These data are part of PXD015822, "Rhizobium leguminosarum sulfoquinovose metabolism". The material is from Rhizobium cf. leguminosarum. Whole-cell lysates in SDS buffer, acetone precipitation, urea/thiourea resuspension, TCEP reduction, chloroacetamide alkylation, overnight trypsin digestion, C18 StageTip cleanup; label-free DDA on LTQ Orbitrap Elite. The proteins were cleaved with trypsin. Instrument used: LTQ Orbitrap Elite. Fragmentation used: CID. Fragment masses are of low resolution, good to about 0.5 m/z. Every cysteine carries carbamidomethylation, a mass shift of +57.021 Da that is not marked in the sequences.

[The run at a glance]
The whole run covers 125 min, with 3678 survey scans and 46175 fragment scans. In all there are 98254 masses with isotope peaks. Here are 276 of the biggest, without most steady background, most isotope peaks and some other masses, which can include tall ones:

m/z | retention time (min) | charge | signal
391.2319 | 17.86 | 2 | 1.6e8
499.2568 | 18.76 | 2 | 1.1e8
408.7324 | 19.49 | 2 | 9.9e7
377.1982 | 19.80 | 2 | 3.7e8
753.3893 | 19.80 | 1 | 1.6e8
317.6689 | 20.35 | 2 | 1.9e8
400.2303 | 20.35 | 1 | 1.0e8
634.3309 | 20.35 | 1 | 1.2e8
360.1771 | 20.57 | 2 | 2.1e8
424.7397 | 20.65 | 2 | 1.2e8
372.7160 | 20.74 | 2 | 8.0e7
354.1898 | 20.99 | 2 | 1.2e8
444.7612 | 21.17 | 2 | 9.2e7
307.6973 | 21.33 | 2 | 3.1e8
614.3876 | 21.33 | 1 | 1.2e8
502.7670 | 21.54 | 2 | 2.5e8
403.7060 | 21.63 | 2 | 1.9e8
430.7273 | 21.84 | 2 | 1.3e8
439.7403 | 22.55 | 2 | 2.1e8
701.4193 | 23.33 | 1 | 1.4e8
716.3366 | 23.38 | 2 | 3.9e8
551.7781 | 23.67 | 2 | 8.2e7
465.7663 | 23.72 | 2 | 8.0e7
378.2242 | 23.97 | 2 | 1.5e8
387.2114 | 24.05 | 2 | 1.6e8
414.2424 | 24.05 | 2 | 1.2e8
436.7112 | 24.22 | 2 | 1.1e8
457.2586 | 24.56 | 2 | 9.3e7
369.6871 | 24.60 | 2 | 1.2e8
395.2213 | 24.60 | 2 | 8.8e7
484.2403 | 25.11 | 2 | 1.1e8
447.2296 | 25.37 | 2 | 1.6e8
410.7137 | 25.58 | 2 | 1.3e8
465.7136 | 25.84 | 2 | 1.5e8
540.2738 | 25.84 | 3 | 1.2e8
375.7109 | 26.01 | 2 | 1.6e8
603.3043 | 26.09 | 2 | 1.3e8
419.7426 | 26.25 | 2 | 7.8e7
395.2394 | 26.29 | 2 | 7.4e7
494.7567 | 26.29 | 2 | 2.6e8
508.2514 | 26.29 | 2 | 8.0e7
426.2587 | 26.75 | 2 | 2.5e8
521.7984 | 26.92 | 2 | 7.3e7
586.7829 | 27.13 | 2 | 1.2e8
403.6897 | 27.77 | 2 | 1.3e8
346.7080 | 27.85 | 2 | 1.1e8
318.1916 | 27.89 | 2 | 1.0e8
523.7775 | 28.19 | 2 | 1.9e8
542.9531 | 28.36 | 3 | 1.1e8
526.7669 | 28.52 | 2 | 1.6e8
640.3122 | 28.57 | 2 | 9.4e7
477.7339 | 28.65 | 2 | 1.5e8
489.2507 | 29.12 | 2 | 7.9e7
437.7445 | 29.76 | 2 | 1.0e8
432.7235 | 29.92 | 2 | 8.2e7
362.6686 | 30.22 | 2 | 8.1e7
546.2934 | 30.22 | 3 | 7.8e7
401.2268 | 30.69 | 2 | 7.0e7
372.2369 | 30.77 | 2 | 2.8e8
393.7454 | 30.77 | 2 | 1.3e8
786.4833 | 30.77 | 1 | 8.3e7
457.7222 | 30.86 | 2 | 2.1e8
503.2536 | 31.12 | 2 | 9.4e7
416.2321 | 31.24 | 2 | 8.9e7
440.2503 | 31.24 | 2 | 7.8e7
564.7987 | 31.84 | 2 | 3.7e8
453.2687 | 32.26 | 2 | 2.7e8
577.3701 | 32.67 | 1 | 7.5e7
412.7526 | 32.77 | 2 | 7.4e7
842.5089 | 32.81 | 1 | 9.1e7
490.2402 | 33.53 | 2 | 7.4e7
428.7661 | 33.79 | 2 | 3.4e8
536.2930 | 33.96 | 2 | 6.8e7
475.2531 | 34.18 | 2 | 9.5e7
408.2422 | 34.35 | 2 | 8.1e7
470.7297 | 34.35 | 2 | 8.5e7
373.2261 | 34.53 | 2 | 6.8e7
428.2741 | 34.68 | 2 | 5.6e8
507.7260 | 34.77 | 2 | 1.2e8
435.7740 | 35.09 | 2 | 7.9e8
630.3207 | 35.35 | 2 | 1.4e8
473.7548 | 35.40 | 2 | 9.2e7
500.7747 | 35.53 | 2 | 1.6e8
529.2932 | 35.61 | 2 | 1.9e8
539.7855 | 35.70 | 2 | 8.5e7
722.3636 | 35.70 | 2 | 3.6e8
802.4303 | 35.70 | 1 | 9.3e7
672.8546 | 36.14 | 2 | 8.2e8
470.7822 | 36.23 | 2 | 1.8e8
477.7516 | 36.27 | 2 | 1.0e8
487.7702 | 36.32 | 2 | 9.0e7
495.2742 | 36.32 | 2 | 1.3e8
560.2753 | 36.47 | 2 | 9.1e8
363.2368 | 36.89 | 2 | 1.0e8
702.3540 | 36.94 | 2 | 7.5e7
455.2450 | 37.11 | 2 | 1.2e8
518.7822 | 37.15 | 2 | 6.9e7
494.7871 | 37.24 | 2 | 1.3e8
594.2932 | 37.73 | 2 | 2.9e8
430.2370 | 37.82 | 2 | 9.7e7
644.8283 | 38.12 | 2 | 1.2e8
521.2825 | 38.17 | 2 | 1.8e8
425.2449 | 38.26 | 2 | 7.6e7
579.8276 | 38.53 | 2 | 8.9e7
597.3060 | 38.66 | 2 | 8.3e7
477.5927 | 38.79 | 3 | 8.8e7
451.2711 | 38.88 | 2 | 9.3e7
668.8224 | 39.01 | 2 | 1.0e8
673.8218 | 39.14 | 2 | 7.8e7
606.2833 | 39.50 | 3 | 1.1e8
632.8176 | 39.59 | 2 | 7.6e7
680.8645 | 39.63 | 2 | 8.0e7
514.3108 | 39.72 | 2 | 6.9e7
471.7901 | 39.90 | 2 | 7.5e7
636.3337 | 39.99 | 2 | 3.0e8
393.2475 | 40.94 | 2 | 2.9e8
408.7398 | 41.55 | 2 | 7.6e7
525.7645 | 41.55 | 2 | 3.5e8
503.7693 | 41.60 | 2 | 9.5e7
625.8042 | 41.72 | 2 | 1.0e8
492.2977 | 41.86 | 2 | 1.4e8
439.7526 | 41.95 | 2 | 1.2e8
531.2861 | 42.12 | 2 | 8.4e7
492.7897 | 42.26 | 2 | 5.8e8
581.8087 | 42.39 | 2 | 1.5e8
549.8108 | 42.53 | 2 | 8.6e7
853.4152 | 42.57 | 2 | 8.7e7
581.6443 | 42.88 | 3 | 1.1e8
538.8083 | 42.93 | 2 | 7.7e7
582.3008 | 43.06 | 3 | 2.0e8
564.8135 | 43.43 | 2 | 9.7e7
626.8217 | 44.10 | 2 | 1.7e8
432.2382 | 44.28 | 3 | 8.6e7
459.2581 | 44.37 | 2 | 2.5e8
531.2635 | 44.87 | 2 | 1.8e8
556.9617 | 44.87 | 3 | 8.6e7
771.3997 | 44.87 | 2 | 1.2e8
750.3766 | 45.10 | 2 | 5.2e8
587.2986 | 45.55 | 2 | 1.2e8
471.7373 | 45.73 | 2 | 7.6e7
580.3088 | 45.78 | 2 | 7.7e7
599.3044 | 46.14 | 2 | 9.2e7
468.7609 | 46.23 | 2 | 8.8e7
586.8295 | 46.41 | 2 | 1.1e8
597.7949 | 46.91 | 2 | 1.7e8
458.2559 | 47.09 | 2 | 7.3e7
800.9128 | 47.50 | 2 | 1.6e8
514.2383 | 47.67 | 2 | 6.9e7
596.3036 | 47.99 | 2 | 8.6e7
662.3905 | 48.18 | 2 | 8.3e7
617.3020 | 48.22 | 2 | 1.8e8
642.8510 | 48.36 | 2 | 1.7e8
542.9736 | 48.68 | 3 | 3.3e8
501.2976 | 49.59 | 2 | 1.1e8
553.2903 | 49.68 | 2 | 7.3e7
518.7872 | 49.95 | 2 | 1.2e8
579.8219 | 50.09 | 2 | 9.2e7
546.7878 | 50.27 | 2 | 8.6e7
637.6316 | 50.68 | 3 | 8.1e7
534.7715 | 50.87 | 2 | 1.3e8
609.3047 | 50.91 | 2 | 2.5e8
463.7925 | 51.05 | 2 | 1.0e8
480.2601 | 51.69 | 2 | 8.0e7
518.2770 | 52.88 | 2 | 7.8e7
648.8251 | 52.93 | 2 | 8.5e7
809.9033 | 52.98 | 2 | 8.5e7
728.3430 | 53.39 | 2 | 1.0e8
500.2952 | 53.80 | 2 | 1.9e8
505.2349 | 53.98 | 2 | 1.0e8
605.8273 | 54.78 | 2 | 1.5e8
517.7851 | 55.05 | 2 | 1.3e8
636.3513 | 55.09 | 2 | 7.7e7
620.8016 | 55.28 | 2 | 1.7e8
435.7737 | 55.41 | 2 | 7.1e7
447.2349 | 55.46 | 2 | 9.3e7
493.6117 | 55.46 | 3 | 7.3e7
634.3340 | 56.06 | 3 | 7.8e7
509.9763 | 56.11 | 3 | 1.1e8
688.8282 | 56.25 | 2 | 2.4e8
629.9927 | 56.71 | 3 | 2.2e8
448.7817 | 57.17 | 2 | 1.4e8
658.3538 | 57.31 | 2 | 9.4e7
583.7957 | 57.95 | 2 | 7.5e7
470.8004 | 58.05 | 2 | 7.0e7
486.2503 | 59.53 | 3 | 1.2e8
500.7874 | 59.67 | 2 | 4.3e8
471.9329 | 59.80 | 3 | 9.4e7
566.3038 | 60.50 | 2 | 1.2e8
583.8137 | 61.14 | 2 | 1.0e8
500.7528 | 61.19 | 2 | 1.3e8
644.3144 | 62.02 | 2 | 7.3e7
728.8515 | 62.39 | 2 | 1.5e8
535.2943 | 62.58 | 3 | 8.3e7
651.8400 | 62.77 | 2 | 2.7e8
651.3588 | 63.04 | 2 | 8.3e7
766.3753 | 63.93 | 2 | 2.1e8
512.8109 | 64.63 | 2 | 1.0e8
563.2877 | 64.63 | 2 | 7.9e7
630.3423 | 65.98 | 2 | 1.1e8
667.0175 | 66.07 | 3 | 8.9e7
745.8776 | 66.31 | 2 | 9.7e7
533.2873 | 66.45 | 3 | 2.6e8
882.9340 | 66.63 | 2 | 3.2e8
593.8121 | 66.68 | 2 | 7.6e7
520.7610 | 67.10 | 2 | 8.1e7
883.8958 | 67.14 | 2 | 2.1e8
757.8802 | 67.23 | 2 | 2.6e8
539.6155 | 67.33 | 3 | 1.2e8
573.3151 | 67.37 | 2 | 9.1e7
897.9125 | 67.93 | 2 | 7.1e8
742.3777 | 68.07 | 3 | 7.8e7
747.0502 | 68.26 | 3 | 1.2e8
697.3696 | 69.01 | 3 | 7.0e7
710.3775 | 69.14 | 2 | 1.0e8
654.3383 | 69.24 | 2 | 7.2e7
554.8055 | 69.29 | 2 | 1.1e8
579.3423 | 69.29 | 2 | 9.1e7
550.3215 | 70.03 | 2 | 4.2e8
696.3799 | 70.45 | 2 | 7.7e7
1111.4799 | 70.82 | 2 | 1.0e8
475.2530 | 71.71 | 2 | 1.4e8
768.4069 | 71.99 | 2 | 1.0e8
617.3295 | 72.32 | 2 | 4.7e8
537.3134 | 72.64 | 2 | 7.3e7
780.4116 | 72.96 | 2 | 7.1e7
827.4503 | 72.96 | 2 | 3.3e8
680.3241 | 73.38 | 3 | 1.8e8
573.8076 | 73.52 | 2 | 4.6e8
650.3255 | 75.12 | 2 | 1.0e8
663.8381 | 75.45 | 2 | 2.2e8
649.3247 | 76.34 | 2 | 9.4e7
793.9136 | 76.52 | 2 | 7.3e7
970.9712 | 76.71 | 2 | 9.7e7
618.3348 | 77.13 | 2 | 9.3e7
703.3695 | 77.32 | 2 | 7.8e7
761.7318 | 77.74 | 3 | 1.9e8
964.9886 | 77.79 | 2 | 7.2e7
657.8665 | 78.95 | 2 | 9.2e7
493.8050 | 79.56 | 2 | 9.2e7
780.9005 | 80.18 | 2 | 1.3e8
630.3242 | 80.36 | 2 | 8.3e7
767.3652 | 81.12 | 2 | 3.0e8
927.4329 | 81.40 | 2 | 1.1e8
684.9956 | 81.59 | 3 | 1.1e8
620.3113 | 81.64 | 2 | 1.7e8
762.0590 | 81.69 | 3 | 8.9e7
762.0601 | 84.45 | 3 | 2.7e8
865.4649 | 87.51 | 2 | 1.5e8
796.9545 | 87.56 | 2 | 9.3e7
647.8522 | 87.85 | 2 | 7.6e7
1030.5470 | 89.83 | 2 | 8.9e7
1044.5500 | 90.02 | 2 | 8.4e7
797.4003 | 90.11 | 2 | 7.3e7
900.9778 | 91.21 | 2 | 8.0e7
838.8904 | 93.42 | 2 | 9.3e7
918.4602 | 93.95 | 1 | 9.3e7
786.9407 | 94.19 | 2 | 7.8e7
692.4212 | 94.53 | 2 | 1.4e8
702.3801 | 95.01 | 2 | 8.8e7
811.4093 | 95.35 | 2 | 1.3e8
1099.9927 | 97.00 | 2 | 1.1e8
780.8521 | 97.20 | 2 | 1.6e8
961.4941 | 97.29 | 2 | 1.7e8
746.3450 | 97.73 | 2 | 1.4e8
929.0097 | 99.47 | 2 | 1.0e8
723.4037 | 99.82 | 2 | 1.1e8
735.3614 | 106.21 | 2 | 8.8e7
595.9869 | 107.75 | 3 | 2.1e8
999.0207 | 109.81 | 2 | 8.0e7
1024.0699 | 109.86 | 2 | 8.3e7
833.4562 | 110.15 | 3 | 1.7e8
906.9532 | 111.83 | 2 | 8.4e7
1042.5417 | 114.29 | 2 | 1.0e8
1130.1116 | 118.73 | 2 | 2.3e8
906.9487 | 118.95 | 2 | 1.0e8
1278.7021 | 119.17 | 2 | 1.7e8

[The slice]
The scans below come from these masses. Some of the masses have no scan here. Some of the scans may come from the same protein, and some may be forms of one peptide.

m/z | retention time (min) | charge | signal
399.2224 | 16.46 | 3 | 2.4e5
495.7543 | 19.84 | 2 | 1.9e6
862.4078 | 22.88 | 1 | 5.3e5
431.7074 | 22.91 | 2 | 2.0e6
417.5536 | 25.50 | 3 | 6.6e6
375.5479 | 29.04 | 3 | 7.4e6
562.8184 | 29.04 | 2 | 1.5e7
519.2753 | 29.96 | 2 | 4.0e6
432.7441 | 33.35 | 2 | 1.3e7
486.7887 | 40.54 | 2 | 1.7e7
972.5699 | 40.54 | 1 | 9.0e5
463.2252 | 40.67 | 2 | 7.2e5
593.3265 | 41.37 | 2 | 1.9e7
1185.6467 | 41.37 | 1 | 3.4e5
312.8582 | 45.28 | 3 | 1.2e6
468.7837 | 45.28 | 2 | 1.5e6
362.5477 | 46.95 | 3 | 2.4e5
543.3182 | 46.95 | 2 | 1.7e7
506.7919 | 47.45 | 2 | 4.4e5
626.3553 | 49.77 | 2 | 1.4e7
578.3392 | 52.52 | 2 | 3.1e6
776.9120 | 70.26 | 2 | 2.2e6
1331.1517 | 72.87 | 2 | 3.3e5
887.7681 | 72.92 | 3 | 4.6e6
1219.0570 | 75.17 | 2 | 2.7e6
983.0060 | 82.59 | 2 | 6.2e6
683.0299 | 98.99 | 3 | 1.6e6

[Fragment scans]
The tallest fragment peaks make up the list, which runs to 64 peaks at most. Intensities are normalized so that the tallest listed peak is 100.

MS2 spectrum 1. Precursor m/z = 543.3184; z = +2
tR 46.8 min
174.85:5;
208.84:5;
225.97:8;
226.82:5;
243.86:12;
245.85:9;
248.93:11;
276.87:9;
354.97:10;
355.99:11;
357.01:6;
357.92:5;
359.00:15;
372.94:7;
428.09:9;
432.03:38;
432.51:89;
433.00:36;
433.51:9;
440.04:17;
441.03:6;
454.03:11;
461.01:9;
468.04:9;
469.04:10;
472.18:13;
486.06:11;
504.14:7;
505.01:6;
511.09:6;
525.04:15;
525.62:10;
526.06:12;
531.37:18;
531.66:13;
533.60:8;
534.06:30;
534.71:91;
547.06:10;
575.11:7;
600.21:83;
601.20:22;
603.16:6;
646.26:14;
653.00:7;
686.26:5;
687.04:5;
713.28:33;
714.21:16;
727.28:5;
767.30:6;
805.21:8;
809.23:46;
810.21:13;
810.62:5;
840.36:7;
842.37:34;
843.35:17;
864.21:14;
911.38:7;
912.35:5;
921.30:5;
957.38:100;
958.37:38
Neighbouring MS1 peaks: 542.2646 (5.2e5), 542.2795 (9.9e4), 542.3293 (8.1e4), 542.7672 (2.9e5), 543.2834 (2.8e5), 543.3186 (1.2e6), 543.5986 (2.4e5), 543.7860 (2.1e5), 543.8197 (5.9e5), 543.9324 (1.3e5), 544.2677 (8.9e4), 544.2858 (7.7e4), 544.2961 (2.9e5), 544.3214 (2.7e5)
Labelled peaks: y1 at 174.85, b2-H2O at 225.97, b2 at 243.86, b3-H2O at 354.97, b3-NH3 at 355.99, y3 at 359.00, b3 at 372.94, b4-H2O at 468.04, b4-NH3 at 469.04, y4 at 472.18, b4 at 486.06, b5-H2O at 525.04, precursor-H2O++ at 534.71, y6 at 600.21, y6 13C at 601.20, y7 at 713.28, y7 13C at 714.21, b7 at 727.28, b8 at 840.36, y8 at 842.37, y8 13C at 843.35, b9 at 911.38, b9 13C at 912.35, y9 at 957.38, y9 13C at 958.37
What it could be:
  KDELGALLAR 0.99

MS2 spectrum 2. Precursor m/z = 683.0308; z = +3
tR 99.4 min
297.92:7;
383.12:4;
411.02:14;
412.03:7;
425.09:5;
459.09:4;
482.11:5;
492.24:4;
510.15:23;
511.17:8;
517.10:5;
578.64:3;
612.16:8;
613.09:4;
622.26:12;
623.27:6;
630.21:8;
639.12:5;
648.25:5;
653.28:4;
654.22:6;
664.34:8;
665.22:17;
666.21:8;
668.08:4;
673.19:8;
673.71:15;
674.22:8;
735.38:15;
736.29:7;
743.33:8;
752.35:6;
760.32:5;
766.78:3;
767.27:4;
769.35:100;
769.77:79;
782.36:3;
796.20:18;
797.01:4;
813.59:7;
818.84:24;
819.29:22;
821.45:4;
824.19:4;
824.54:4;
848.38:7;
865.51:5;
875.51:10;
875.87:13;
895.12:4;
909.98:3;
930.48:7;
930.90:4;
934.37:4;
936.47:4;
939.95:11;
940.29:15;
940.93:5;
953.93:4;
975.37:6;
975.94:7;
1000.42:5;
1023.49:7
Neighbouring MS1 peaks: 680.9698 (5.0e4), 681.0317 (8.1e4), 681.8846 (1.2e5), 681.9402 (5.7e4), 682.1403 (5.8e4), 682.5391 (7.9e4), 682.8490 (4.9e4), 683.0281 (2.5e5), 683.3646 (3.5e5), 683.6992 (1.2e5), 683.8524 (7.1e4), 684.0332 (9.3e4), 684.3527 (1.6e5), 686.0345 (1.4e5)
Labelled peaks: b3 at 297.92, b4 at 411.02, y3 at 425.09, b5 at 510.15, b5 13C at 511.17, y5 at 653.28, y6-NH3 at 735.38, y6-NH3 13C at 736.29, y6 at 752.35, y13++ at 769.35, y14++ at 818.84, y7 at 865.51, y15++ at 875.87, y8 at 936.47, y16++ at 940.29, y17++ at 975.37
What it could be:
  PAELVPACSWAIVDILHR 0.99

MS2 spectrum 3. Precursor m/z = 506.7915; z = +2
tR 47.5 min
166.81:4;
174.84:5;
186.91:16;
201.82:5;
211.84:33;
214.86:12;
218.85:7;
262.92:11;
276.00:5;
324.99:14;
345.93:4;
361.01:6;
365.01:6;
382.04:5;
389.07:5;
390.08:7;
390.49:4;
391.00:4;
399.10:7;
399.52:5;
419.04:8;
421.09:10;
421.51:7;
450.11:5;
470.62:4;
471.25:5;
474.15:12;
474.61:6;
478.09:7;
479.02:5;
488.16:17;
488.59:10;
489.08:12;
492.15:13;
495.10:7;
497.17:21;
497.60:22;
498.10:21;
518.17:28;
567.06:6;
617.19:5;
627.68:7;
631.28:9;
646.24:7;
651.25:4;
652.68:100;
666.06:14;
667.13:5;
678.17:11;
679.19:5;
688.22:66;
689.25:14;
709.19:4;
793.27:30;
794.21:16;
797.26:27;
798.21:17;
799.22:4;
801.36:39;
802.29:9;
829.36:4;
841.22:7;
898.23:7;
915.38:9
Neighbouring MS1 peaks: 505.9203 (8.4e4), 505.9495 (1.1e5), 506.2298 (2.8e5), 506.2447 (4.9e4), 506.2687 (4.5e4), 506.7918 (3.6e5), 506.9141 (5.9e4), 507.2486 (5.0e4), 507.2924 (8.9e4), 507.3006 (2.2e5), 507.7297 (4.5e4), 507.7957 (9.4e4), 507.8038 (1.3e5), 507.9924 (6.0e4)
Labelled peaks: y1 at 174.84, b2 at 211.84, y2 at 276.00, b3 at 324.99, b4-NH3 at 365.01, b4 at 382.04, y3 at 389.07, b5-NH3 at 478.09, b5 at 495.10, precursor-H2O++ at 497.60, y4 at 518.17, y5 at 631.28, y6 at 688.22, y6 13C at 689.25, y7 at 801.36, y7 13C at 802.29, y8 at 915.38
What it could be:
  PNIGIEITR 0.99

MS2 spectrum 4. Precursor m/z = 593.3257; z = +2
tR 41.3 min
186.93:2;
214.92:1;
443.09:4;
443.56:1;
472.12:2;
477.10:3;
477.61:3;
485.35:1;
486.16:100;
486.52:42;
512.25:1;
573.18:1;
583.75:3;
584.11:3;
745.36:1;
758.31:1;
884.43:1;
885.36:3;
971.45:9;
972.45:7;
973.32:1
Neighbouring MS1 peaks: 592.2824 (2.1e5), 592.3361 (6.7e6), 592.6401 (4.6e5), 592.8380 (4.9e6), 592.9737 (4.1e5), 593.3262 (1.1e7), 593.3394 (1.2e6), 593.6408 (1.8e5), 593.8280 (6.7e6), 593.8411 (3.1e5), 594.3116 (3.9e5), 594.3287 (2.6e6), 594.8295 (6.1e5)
Labelled peaks: y9-H2O++ at 477.10, y9++ at 486.16, b5 at 512.25, precursor-H2O++ at 584.11, y9 at 971.45
What it could be:
  TLPEATGEVIR 0.90

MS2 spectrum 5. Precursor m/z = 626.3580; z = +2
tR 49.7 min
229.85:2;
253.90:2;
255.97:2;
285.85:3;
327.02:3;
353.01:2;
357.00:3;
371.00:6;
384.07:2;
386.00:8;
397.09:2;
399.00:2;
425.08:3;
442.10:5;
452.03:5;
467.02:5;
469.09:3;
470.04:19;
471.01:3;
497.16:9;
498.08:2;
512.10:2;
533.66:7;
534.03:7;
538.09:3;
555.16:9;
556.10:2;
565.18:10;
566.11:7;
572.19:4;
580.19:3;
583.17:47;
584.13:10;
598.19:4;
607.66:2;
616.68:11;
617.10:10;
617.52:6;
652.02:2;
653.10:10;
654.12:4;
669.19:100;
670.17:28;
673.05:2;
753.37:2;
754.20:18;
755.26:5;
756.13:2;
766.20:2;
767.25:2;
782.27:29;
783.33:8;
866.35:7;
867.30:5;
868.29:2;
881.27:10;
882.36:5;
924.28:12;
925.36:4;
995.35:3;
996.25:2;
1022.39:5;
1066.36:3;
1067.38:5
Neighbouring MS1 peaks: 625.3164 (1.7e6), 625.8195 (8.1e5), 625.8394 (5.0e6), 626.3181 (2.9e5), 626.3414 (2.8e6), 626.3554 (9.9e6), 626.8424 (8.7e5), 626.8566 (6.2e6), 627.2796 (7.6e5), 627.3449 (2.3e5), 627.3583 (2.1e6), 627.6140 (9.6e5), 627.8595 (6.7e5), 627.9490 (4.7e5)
Labelled peaks: y2 at 229.85, b4-H2O at 353.01, b4 at 371.00, y3 at 386.00, a5 at 442.10, b5-H2O at 452.03, y4-H2O at 467.02, b5 at 470.04, b5 13C at 471.01, y5-NH3 or a6 at 555.16, b6-H2O at 565.18, y5 at 572.19, b6 at 583.17, b6 13C at 584.13, precursor-H2O++ at 617.10, y6 at 669.19, y6 13C at 670.17, b8 at 767.25, y7 at 782.27, y7 13C at 783.33, b9 at 866.35, y8 at 881.27, y8 13C at 882.36, b10 at 1022.39, y10 at 1067.38
What it could be:
  LAGEVIPSVRPN 0.50
  LAGEVLPSVRPN 0.50
The I/L forms fit the peaks equally well.

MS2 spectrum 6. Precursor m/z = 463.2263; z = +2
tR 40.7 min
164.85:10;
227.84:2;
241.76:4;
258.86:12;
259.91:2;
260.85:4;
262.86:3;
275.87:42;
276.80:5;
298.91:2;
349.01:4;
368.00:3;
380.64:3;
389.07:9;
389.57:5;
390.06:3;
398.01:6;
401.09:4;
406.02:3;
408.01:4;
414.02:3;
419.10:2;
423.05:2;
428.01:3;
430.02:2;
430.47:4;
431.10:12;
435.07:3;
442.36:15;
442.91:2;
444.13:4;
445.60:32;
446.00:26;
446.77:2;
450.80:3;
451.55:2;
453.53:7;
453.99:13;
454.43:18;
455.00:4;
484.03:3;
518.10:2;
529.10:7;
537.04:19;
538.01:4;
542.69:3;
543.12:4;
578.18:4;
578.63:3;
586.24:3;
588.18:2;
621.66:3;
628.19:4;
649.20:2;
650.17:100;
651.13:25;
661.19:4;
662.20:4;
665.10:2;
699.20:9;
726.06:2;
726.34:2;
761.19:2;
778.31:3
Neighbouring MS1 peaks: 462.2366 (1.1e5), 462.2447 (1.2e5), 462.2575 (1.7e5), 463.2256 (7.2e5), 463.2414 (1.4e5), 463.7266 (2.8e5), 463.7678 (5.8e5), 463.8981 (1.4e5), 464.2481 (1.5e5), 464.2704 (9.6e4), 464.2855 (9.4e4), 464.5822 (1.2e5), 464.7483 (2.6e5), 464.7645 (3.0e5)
Labelled peaks: b2-NH3 at 258.86, b2 at 275.87, b3 at 389.07, y4 at 408.01, precursor-H2O++ at 453.99, b4 at 518.10, y5 at 537.04, y5 13C at 538.01, y6 at 650.17, y6 13C at 651.13, b5 at 665.10, y7 at 778.31
What it could be:
  FQLEM(+15.99)GGK 0.95

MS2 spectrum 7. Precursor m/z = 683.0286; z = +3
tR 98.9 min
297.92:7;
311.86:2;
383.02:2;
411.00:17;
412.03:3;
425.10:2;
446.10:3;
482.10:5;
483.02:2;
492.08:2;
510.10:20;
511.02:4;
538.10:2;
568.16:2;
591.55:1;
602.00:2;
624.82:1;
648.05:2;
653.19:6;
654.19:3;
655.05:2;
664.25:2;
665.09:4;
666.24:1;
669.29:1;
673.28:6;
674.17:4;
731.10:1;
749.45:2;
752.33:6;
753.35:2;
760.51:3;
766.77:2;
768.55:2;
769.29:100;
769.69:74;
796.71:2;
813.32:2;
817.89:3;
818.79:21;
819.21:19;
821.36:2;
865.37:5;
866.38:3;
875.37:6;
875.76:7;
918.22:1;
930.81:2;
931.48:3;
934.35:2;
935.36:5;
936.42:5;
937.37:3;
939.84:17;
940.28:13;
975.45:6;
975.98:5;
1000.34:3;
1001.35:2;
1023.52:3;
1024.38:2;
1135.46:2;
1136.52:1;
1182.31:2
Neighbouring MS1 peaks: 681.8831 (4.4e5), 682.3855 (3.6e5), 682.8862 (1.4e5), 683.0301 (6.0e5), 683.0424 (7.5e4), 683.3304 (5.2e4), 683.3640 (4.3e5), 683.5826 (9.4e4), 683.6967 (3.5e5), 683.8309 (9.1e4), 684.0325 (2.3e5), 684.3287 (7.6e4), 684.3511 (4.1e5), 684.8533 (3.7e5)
Same precursor as scan 2. Recurring here: scan 2's y5, y6, y7, y8, y13++, y14++, y16++ and y17++.
Labelled peaks: b3 at 297.92, b4 at 411.00, b4 13C at 412.03, y3 at 425.10, a5 at 482.10, b5-H2O at 492.08, b5 at 510.10, b5 13C at 511.02, y4 at 538.10, y5 at 653.19, y5 13C at 654.19, y6 at 752.33, y6 13C at 753.35, y13++ at 769.29, y14++ at 818.79, y7 at 865.37, y15++ at 875.37, y8 at 936.42, y8 13C at 937.37, y16++ at 939.84, y17++ at 975.45
What it could be:
  PAELVPACSWAIVDILHR 0.99

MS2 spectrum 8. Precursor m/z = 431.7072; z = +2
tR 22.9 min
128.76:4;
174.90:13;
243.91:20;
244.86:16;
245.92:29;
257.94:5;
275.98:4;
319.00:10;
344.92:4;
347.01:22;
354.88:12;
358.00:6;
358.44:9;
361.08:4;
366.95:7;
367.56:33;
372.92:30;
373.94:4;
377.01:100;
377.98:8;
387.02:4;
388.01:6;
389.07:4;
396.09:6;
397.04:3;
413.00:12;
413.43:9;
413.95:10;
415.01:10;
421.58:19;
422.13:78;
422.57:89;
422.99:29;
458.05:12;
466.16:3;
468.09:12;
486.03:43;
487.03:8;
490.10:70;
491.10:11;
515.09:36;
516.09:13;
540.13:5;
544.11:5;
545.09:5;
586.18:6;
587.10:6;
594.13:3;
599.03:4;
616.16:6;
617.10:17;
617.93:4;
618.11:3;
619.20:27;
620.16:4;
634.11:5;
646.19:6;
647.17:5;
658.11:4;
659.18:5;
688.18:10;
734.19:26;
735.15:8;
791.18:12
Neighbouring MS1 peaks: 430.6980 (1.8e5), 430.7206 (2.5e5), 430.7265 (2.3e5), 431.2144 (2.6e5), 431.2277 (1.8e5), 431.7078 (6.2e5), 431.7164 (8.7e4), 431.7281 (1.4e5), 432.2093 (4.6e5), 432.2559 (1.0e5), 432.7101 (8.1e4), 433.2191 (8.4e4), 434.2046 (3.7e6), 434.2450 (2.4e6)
Labelled peaks: b2 at 128.76, y1 at 174.90, b3 at 243.91, y2 at 245.92, a4 at 344.92, b4-H2O at 354.88, y6++ at 367.56, b4 at 372.92, b4 13C at 373.94, y3 at 377.01, y3 13C at 377.98, y7++ at 396.09, precursor-H2O++ at 422.57, a5 at 458.05, b5-H2O at 468.09, b5 at 486.03, b5 13C at 487.03, y4 at 490.10, y4 13C at 491.10, b6-H2O at 599.03, b6 at 617.10, b6 13C at 617.93, y5 at 619.20, y5 13C at 620.16, b7 at 688.18, y6 at 734.19, y6 13C at 735.15, y7 at 791.18
What it could be:
  AGDEIMAR 0.99

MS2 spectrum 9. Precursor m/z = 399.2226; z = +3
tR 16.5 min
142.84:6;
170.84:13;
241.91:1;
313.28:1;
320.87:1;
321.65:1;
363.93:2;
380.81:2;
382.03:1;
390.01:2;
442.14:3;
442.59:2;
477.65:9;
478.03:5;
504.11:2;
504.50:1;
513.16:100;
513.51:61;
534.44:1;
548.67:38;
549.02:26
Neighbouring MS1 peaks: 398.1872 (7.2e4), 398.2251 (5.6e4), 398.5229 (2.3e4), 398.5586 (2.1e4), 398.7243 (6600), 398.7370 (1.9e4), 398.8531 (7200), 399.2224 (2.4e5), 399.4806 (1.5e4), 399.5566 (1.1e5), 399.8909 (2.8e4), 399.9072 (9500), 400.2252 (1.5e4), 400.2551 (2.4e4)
Labelled peaks: b2 at 170.84, y7++ at 442.14, y8++ at 477.65, y9-H2O++ at 504.11, y9++ at 513.51, y10++ at 548.67
What it could be:
  VAAASIEHNRK 0.99

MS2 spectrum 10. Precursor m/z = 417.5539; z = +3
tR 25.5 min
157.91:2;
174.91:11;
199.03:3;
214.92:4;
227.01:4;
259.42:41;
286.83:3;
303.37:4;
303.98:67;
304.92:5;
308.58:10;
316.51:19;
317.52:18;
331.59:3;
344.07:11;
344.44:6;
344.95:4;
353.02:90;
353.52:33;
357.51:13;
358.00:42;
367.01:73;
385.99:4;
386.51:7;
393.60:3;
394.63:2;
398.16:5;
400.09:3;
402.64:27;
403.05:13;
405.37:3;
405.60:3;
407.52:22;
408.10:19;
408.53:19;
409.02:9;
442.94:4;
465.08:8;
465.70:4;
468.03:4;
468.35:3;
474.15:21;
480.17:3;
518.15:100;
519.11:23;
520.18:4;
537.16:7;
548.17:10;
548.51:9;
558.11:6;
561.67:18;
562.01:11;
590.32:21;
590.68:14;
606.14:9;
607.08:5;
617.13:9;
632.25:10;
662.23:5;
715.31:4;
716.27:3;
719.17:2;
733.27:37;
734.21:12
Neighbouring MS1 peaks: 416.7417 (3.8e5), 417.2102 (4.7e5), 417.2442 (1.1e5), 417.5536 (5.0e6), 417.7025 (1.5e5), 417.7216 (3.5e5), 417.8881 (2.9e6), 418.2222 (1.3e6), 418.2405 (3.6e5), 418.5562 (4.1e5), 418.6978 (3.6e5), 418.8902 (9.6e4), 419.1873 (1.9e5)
Labelled peaks: y1-NH3 at 157.91, y1 at 174.91, y4++ at 259.42, y2 at 303.98, b7-H2O++ at 308.58, y6++ at 357.51, b4 at 367.01, b10++ at 474.15, b5 at 480.17, y4 at 518.15, y4 13C at 519.11, b6 at 537.16, y10++ at 561.67, y11++ at 590.32, y5 at 617.13, b8 at 733.27, b8 13C at 734.21
What it could be:
  AGTHIGPVVDER 0.99

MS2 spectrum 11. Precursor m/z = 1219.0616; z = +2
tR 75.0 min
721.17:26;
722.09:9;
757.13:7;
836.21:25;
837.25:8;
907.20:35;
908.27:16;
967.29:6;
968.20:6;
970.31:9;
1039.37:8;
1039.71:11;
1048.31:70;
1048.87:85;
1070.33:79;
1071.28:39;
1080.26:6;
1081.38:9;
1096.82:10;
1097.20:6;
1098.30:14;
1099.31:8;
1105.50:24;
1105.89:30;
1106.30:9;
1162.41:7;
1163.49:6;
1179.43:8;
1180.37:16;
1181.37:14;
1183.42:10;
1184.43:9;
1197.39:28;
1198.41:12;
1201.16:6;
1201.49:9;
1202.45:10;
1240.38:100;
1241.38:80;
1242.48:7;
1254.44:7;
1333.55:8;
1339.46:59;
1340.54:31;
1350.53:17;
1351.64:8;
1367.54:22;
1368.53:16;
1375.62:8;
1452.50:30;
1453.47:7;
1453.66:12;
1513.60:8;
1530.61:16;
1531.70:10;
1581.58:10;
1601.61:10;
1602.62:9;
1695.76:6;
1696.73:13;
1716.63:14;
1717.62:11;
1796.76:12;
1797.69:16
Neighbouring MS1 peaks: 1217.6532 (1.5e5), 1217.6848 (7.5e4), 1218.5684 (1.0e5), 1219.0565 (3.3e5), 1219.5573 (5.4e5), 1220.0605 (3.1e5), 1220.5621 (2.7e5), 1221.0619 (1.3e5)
Labelled peaks: y7 at 721.17, y7 13C at 722.09, y8 at 836.21, y8 13C at 837.25, y9 at 907.20, y9 13C at 908.27, b9-H2O at 967.29, y20-H2O++ at 1039.37, y20++ at 1048.87, y10 at 1070.33, y10 13C at 1071.28, b10-H2O at 1080.26, b10-NH3 at 1081.38, b10 at 1098.30, b10 13C at 1099.31, y21++ at 1105.89, y22++ at 1162.41, b11-H2O at 1179.43, b11-NH3 at 1180.37, b11-NH3 13C at 1181.37, y11 at 1183.42, y11 13C at 1184.43, b11 at 1197.39, b11 13C at 1198.41, y12 at 1240.38, y12 13C at 1241.38, b12 at 1254.44, y13 at 1339.46, y13 13C at 1340.54, b13-NH3 at 1350.53, b13-NH3 13C at 1351.64, b13 at 1367.54, b13 13C at 1368.53, y14 at 1452.50, y14 13C at 1453.47, b14-NH3 at 1513.60, b14 at 1530.61, b14 13C at 1531.70, y15 at 1581.58, b15 at 1601.61, b15 13C at 1602.62, y16 at 1695.76, b16 at 1716.63, b16 13C at 1717.62, y17 at 1796.76, y17 13C at 1797.69
What it could be:
  NINPSDTNEIVGLYADGSADDTR 0.99

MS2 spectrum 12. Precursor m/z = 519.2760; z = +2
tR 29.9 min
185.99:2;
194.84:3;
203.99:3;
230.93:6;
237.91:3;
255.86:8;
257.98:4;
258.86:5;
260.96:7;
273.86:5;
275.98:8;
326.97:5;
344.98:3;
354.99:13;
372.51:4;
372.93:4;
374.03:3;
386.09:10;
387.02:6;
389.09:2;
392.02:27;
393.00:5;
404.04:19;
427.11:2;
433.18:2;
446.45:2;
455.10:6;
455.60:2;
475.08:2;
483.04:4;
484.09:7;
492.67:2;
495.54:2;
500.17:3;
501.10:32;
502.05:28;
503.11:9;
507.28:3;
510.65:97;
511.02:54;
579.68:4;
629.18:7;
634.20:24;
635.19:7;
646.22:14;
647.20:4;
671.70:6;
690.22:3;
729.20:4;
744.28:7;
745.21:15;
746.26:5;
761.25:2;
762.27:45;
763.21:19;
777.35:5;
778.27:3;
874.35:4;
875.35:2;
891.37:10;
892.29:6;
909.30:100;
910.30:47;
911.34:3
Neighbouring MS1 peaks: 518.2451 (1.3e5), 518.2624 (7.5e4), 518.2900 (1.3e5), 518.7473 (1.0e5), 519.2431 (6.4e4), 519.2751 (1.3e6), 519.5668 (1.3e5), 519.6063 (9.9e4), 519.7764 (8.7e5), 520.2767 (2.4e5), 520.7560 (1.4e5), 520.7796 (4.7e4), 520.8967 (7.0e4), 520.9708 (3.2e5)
Labelled peaks: y2-H2O at 185.99, y2 at 203.99, b2-H2O at 257.98, b2 at 275.98, b3-H2O at 386.09, y4 at 392.02, y4 13C at 393.00, b3 at 404.04, y8++ at 455.10, b4-NH3 at 500.17, precursor-NH3++ at 511.02, b5-NH3 at 629.18, y6 at 634.20, y6 13C at 635.19, b5 at 646.22, b5 13C at 647.20, y7-H2O at 744.28, y7-NH3 at 745.21, y7-NH3 13C at 746.26, y7 at 762.27, y7 13C at 763.21, b6 at 777.35, b6 13C at 778.27, b8-NH3 at 874.35, b8-NH3 13C at 875.35, b8 at 891.37, y8 at 909.30, y8 13C at 910.30
What it could be:
  KFQLEMGGK 0.99

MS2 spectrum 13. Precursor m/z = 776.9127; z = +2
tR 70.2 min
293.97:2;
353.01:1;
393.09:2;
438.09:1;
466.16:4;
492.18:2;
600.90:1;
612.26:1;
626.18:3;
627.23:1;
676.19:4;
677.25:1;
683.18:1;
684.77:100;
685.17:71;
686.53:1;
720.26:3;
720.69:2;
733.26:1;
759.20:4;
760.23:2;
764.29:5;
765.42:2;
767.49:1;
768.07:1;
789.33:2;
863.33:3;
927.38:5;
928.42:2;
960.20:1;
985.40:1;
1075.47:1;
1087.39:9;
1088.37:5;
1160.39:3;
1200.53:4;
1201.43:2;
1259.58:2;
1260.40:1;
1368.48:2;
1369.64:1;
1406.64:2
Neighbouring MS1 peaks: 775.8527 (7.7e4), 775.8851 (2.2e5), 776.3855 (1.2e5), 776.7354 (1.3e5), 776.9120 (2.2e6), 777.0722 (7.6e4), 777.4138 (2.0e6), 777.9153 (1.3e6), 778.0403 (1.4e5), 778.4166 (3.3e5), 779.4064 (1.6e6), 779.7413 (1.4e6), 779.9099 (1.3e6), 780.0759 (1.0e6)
Labelled peaks: y3 at 393.09, b5 at 466.16, y4 at 492.18, b6 at 626.18, b6 13C at 627.23, y12++ at 684.77, y13++ at 720.26, y7 at 764.29, y7 13C at 765.42, y8 at 927.38, y8 13C at 928.42, y9 at 1087.39, y9 13C at 1088.37, b11 at 1160.39, y10 at 1200.53, y10 13C at 1201.43, b12 at 1259.58, b12 13C at 1260.40
What it could be:
  IAPALCYGNTVVFK 0.99

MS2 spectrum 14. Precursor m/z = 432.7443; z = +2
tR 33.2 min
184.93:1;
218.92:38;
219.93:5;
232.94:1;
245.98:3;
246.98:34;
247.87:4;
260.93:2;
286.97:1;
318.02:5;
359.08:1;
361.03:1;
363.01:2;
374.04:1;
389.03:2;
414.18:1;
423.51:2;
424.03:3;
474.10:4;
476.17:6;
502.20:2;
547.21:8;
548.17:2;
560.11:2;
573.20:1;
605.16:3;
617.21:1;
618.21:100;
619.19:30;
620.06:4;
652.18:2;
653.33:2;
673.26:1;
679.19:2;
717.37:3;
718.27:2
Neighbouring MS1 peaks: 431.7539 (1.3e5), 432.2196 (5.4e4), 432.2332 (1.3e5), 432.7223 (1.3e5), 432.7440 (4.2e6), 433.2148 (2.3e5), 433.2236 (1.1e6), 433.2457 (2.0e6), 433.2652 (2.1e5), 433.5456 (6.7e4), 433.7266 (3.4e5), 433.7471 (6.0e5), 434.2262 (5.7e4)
Labelled peaks: a2 at 218.92, b2 at 246.98, b3 at 318.02, b4 at 389.03, a5 at 474.10, y4 at 476.17, b5 at 502.20, y5 at 547.21, y5 13C at 548.17, y6 at 618.21, y6 13C at 619.19, y7 at 717.37, b7 at 718.27
What it could be:
  FVAALTDK 0.99

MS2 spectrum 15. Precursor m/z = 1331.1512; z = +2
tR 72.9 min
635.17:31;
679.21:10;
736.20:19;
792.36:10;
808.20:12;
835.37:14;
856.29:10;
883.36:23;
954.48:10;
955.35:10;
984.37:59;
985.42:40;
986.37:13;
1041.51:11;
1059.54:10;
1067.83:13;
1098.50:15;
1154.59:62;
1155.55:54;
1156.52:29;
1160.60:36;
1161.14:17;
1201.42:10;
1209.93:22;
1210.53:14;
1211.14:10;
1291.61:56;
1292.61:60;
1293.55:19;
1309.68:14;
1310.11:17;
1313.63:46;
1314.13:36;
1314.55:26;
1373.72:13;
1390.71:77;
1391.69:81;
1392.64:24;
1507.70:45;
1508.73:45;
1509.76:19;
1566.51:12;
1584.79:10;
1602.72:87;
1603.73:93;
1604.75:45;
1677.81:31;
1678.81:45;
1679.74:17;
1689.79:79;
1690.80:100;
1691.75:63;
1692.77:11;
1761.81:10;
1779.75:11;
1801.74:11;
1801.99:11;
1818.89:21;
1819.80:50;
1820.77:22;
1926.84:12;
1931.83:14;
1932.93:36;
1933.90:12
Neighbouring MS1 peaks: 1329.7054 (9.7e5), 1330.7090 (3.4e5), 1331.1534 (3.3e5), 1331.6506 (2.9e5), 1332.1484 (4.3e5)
Labelled peaks: y7 at 635.17, y8 at 736.20, y9 at 883.36, b10-H2O at 954.48, y10 at 984.37, y10 13C at 985.42, b11-H2O at 1041.51, b11 at 1059.54, y21++ at 1067.83, y12 at 1154.59, y12 13C at 1155.55, b12 at 1156.52, y13 at 1291.61, y14-NH3 at 1373.72, y14 at 1390.71, y14 13C at 1391.69, b15 at 1507.70, b15 13C at 1508.73, y16-H2O at 1584.79, y16 at 1602.72, y16 13C at 1603.73, b17 at 1677.81, y17 at 1689.79, y17 13C at 1690.80, b18-NH3 at 1761.81, y18-NH3 at 1801.74, y18 at 1818.89, y19 at 1931.83
What it could be:
  GSVVGQAMLESPDVHGITFTGSTGTGR 0.99

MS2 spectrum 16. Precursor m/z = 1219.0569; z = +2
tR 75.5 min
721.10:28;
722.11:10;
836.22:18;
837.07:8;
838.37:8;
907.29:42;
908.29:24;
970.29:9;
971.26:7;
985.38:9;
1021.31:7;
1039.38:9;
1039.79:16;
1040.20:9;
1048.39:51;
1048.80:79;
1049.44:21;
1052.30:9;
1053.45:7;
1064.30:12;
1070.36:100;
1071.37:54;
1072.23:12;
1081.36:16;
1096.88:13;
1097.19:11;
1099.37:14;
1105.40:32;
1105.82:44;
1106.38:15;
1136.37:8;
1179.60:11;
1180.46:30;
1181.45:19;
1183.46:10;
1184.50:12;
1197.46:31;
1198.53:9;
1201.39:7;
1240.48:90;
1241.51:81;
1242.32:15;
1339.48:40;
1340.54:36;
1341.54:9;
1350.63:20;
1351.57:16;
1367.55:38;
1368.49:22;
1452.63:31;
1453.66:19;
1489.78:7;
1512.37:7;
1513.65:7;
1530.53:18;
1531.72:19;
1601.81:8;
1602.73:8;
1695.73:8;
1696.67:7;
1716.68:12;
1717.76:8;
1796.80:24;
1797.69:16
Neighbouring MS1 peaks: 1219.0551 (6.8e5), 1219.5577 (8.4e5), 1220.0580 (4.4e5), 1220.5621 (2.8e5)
Same precursor as scan 11. Shared peaks include that scan's y11, y12, y13, y14, y16, y17, y20++ and y21++.
Labelled peaks: y7 at 721.10, y7 13C at 722.11, y8 at 836.22, y8 13C at 837.07, b8-H2O at 838.37, y9 at 907.29, y9 13C at 908.29, b9 at 985.38, y20-H2O++ at 1039.38, y20++ at 1048.80, y10-H2O at 1052.30, y10-H2O 13C at 1053.45, y10 at 1070.36, y10 13C at 1071.37, b10-NH3 at 1081.36, y21++ at 1105.82, b11-NH3 at 1180.46, b11-NH3 13C at 1181.45, y11 at 1183.46, b11 at 1197.46, b11 13C at 1198.53, y12 at 1240.48, y12 13C at 1241.51, y13 at 1339.48, y13 13C at 1340.54, b13-NH3 at 1350.63, b13-NH3 13C at 1351.57, b13 at 1367.55, b13 13C at 1368.49, y14 at 1452.63, y14 13C at 1453.66, b14-NH3 at 1513.65, b14 at 1530.53, b14 13C at 1531.72, b15 at 1601.81, b15 13C at 1602.73, y16 at 1695.73, y16 13C at 1696.67, b16 at 1716.68, b16 13C at 1717.76, y17 at 1796.80, y17 13C at 1797.69
What it could be:
  NINPSDTNEIVGLYADGSADDTR 0.99

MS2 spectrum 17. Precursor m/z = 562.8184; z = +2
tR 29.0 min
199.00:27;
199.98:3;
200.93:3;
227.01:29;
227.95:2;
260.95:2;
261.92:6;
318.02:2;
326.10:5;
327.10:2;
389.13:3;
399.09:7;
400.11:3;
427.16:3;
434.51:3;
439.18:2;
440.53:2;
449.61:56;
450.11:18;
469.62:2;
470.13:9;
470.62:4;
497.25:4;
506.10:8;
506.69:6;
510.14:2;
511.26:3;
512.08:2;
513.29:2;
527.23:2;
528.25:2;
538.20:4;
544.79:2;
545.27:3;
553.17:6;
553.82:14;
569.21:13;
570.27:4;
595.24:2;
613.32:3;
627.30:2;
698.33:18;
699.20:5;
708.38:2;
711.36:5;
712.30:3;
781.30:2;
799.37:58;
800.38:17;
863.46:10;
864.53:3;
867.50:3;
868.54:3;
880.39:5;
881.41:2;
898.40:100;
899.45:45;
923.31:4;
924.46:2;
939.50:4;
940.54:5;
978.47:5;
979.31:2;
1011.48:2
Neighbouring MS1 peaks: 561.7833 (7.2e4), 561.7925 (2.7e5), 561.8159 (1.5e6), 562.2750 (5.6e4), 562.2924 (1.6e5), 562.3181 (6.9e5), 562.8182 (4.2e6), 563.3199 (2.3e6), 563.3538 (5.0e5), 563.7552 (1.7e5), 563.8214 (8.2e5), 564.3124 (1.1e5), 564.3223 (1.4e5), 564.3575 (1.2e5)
Labelled peaks: a2 at 199.00, b2 at 227.01, y2 at 261.92, b3 at 326.10, y3 at 399.09, b4 at 427.16, y8++ at 449.61, y9++ at 506.10, a5 at 528.25, b5-H2O at 538.20, precursor-H2O++ at 553.82, y5 at 569.21, y5 13C at 570.27, b6-H2O at 595.24, b6 at 613.32, y6 at 698.33, y6 13C at 699.20, b7-H2O at 708.38, y7-H2O at 781.30, y7 at 799.37, y7 13C at 800.38, b8 at 863.46, b8 13C at 864.53, y8-H2O at 880.39, y8 at 898.40, y8 13C at 899.45, b9 at 978.47, b9 13C at 979.31, y9 at 1011.48
What it could be:
  LIVTEGIHDK 0.99

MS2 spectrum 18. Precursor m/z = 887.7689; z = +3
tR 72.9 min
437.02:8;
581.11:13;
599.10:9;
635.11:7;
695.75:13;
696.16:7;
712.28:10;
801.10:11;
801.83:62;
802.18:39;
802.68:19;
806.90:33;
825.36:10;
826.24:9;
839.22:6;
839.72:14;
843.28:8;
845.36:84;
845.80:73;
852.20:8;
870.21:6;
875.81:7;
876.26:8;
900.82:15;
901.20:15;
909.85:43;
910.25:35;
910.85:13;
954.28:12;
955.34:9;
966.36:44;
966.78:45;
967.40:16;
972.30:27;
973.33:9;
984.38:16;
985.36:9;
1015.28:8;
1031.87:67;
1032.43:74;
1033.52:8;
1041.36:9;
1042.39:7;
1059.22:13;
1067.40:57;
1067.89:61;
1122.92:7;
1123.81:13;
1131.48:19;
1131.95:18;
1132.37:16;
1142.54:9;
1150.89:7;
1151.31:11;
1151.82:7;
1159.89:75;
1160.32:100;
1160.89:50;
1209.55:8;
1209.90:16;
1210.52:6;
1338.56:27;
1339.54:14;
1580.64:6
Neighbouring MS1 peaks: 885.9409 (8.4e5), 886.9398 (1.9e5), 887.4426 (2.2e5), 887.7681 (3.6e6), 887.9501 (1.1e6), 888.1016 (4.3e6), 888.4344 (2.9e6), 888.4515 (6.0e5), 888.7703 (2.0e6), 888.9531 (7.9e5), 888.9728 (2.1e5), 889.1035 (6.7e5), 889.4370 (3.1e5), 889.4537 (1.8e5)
The same neutral mass as scan 15, in a different charge state and at about the same time. Shared peaks include scan 15's y7, y10 and y21++.
Labelled peaks: b7 at 599.10, y7 at 635.11, y14++ at 695.75, b8-H2O or y21+++ at 712.28, y16++ at 801.83, y24+++ at 806.90, b9-H2O at 825.36, b17++ at 839.72, b9 at 843.28, y17++ at 845.36, y18++ at 909.85, y19++ at 966.78, b10 at 972.30, b10 13C at 973.33, y10 at 984.38, y10 13C at 985.36, y20++ at 1032.43, b11-H2O at 1041.36, b11-H2O 13C at 1042.39, y21++ at 1067.89, y22++ at 1131.48, y23++ at 1160.32, y24++ at 1209.90
What it could be:
  GSVVGQAMLESPDVHGITFTGSTGTGR 0.99

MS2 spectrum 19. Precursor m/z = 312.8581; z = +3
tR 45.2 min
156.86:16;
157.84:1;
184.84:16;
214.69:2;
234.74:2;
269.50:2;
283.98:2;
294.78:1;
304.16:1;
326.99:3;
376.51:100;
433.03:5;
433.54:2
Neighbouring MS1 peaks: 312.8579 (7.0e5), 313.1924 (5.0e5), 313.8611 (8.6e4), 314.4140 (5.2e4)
Labelled peaks: y2++ at 156.86, b2 at 184.84, y6++ at 376.51
What it could be:
  AIVDILHR 0.99

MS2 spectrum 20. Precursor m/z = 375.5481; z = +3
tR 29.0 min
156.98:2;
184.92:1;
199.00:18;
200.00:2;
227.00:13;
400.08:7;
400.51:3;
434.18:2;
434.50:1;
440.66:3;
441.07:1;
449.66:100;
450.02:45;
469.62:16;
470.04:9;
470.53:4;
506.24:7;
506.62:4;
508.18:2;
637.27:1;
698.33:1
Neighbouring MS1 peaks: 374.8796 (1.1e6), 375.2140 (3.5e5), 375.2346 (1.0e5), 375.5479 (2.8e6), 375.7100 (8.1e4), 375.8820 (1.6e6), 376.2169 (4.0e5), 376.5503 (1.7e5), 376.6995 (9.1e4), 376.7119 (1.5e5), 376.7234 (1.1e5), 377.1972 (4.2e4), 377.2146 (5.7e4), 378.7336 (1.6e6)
Same neutral mass as scan 17, at another charge and at about the same time. Shared peaks include scan 17's b2, y6, y8++ and y9++.
Labelled peaks: a2 at 199.00, b2 at 227.00, y7++ at 400.08, y8-H2O++ at 440.66, y8++ at 449.66, y9++ at 506.24, y6 at 698.33
What it could be:
  LIVTEGIHDK 0.99

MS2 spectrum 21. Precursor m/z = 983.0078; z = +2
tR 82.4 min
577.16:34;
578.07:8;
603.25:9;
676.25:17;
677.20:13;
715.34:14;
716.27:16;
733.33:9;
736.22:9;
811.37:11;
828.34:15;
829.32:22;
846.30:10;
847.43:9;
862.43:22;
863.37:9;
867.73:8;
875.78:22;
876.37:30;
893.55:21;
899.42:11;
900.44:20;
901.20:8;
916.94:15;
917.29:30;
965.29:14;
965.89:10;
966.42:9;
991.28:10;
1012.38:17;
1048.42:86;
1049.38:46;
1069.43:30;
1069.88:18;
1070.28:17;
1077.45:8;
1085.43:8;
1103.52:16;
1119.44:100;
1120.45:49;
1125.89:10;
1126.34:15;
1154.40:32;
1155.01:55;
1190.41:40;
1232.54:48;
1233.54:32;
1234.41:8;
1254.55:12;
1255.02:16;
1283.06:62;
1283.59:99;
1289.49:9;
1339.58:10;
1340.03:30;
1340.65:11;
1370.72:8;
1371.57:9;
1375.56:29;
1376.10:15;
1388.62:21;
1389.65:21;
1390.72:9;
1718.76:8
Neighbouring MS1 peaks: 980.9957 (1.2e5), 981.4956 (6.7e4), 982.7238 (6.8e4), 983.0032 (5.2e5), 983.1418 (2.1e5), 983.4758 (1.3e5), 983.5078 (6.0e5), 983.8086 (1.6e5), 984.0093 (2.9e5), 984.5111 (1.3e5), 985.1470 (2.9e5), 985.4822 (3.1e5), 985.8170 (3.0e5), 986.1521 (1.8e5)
Labelled peaks: y6 at 577.16, y6 13C at 578.07, b5-NH3 at 603.25, y7 at 676.25, b6-H2O at 715.34, b6-NH3 at 716.27, b6 at 733.33, b7-H2O at 828.34, b7-NH3 at 829.32, b7 at 846.30, y8 at 862.43, y8 13C at 863.37, y16++ at 875.78, b8-H2O at 899.42, b8-NH3 at 900.44, b8 at 917.29, y9 at 991.28, y10 at 1048.42, y10 13C at 1049.38, b10-H2O at 1085.43, b10 at 1103.52, y11 at 1119.44, y11 13C at 1120.45, y12 at 1232.54, y12 13C at 1233.54, b11 at 1289.49, b12-H2O at 1370.72, b12-NH3 at 1371.57, b12 at 1388.62, b12 13C at 1389.65
What it could be:
  TIYQNLIAGEWVGSNATK 0.90

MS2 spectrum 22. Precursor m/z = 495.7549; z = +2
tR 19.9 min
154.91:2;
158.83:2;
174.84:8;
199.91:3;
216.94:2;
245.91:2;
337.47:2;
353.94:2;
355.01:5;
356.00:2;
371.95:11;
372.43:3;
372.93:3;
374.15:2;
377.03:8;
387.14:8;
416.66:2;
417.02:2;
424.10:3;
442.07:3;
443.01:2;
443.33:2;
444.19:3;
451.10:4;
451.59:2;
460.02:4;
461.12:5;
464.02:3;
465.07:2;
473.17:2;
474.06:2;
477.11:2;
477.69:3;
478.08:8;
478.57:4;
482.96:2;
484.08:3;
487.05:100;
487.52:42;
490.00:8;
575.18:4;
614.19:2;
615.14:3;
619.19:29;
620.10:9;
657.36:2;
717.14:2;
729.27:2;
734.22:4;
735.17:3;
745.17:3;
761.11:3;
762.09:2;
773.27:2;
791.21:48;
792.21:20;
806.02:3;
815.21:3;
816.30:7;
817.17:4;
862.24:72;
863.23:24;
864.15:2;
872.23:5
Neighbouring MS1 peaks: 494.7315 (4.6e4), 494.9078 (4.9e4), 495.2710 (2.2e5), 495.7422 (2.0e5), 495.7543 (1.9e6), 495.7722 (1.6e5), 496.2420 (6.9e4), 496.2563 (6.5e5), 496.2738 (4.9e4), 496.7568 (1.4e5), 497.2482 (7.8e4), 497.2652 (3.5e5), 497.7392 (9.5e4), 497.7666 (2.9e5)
Compared with scan 8, the neutral mass is about 128.10 Da heavier. Recurring here: that scan's y1, y3, y4, y5, y6 and y7. Moved by the same mass: that scan's b3 to 371.95 (b4 here), b5 to 614.19 (b6 here), b6 to 745.17 (b7 here), b7 to 816.30 (b8 here).
Labelled peaks: y1 at 174.84, b2 at 199.91, b4-NH3 at 355.01, b4-NH3 13C at 356.00, b4 at 371.95, y3 at 377.03, y7-H2O++ at 387.14, b5-NH3 at 484.08, precursor-NH3++ at 487.52, y4 at 490.00, b6 at 614.19, y5 at 619.19, y5 13C at 620.10, y6 at 734.22, b7 at 745.17, y7-H2O at 773.27, y7 at 791.21, y7 13C at 792.21, b8 at 816.30, b8 13C at 817.17, y8 at 862.24, y8 13C at 863.23
What it could be:
  KAGDEIMAR 0.99

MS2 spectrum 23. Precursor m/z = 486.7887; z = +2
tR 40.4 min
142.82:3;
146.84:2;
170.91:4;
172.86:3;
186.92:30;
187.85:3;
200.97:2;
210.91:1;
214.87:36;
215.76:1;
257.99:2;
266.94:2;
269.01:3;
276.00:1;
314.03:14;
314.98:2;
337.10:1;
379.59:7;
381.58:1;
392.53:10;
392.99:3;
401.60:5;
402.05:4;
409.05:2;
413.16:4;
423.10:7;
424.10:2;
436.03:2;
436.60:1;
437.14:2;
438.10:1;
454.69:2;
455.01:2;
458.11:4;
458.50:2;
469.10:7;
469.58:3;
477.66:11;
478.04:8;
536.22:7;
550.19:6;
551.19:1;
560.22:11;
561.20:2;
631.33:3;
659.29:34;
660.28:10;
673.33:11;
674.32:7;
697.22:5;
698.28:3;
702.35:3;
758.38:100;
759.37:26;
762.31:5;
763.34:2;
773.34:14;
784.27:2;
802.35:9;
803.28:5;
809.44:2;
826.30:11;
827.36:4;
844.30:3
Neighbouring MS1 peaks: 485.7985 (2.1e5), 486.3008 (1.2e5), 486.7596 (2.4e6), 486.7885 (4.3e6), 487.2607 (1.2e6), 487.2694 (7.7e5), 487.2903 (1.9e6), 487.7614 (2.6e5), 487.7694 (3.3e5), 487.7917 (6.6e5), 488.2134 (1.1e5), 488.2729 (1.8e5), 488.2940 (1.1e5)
Labelled peaks: a2 at 186.92, b2 at 214.87, b3 at 314.03, y7++ at 379.59, b4 at 413.16, precursor-H2O++ at 477.66, y5 at 560.22, y5 13C at 561.20, y6 at 659.29, y6 13C at 660.28, y7 at 758.38, y7 13C at 759.37, b8 at 826.30, b8 13C at 827.36
What it could be:
  TLVVDNALK 0.95

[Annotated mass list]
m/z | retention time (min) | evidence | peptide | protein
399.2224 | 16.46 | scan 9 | VAAASIEHNRK | Aldehyde dehydrogenase family protein (A0A7Y2RAB1)
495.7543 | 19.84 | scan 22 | KAGDEIMAR | Aldehyde dehydrogenase family protein (A0A7Y2RAB1)
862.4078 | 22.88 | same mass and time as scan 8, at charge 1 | AGDEIMAR | Aldehyde dehydrogenase family protein (A0A7Y2RAB1)
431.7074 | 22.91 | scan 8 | AGDEIMAR | Aldehyde dehydrogenase family protein (A0A7Y2RAB1)
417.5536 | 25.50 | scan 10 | AGTHIGPVVDER | Aldehyde dehydrogenase family protein (A0A7Y2RAB1)
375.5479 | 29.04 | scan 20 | LIVTEGIHDK | Aldehyde dehydrogenase family protein (A0A7Y2RAB1)
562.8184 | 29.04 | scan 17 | LIVTEGIHDK | Aldehyde dehydrogenase family protein (A0A7Y2RAB1)
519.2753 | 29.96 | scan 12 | KFQLEMGGK | Aldehyde dehydrogenase family protein (A0A7Y2RAB1)
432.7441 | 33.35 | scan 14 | FVAALTDK | Aldehyde dehydrogenase family protein (A0A7Y2RAB1)
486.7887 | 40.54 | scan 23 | TLVVDNALK | Aldehyde dehydrogenase family protein (A0A7Y2RAB1)
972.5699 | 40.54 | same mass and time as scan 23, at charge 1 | TLVVDNALK | Aldehyde dehydrogenase family protein (A0A7Y2RAB1)
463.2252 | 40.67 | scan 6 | FQLEM(+15.99)GGK | Aldehyde dehydrogenase family protein (A0A7Y2RAB1)
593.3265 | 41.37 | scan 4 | TLPEATGEVIR | Aldehyde dehydrogenase family protein (A0A7Y2RAB1)
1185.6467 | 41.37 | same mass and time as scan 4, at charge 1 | TLPEATGEVIR | Aldehyde dehydrogenase family protein (A0A7Y2RAB1)
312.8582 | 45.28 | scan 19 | AIVDILHR | Aldehyde dehydrogenase family protein (A0A7Y2RAB1)
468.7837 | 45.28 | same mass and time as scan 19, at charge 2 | AIVDILHR | Aldehyde dehydrogenase family protein (A0A7Y2RAB1)
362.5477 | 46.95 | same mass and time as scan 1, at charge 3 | KDELGALLAR | Aldehyde dehydrogenase family protein (A0A7Y2RAB1)
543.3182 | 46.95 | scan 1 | KDELGALLAR | Aldehyde dehydrogenase family protein (A0A7Y2RAB1)
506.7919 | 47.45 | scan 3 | PNIGIEITR | Aldehyde dehydrogenase family protein (A0A7Y2RAB1)
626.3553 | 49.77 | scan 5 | LAGEVIPSVRPN (I or L uncertain) | Aldehyde dehydrogenase family protein (A0A7Y2RAB1)
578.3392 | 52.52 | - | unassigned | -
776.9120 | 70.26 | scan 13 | IAPALCYGNTVVFK | Aldehyde dehydrogenase family protein (A0A7Y2RAB1)
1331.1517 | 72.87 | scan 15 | GSVVGQAMLESPDVHGITFTGSTGTGR | Aldehyde dehydrogenase family protein (A0A7Y2RAB1)
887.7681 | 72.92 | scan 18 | GSVVGQAMLESPDVHGITFTGSTGTGR | Aldehyde dehydrogenase family protein (A0A7Y2RAB1)
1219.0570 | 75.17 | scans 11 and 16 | NINPSDTNEIVGLYADGSADDTR | Aldehyde dehydrogenase family protein (A0A7Y2RAB1)
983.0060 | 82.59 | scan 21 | TIYQNLIAGEWVGSNATK | Aldehyde dehydrogenase family protein (A0A7Y2RAB1)
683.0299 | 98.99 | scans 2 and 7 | PAELVPACSWAIVDILHR | Aldehyde dehydrogenase family protein (A0A7Y2RAB1)

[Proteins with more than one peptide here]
- Scans 1, 2, 3, 4, 5, 6, 7, 8, 9, 10, 11, 12, 13, 14, 15, 16, 17, 18, 19, 20, 21, 22 and 23: 19 peptides of Aldehyde dehydrogenase family protein (HLI17_29240, A0A7Y2RAB1, Rhizobium laguerreae). These scans cover residues 2-42, 69-87, 92-102, 117-135, 158-189, 204-230, 232-250, 286-303 and 306-326 of its 477 residues.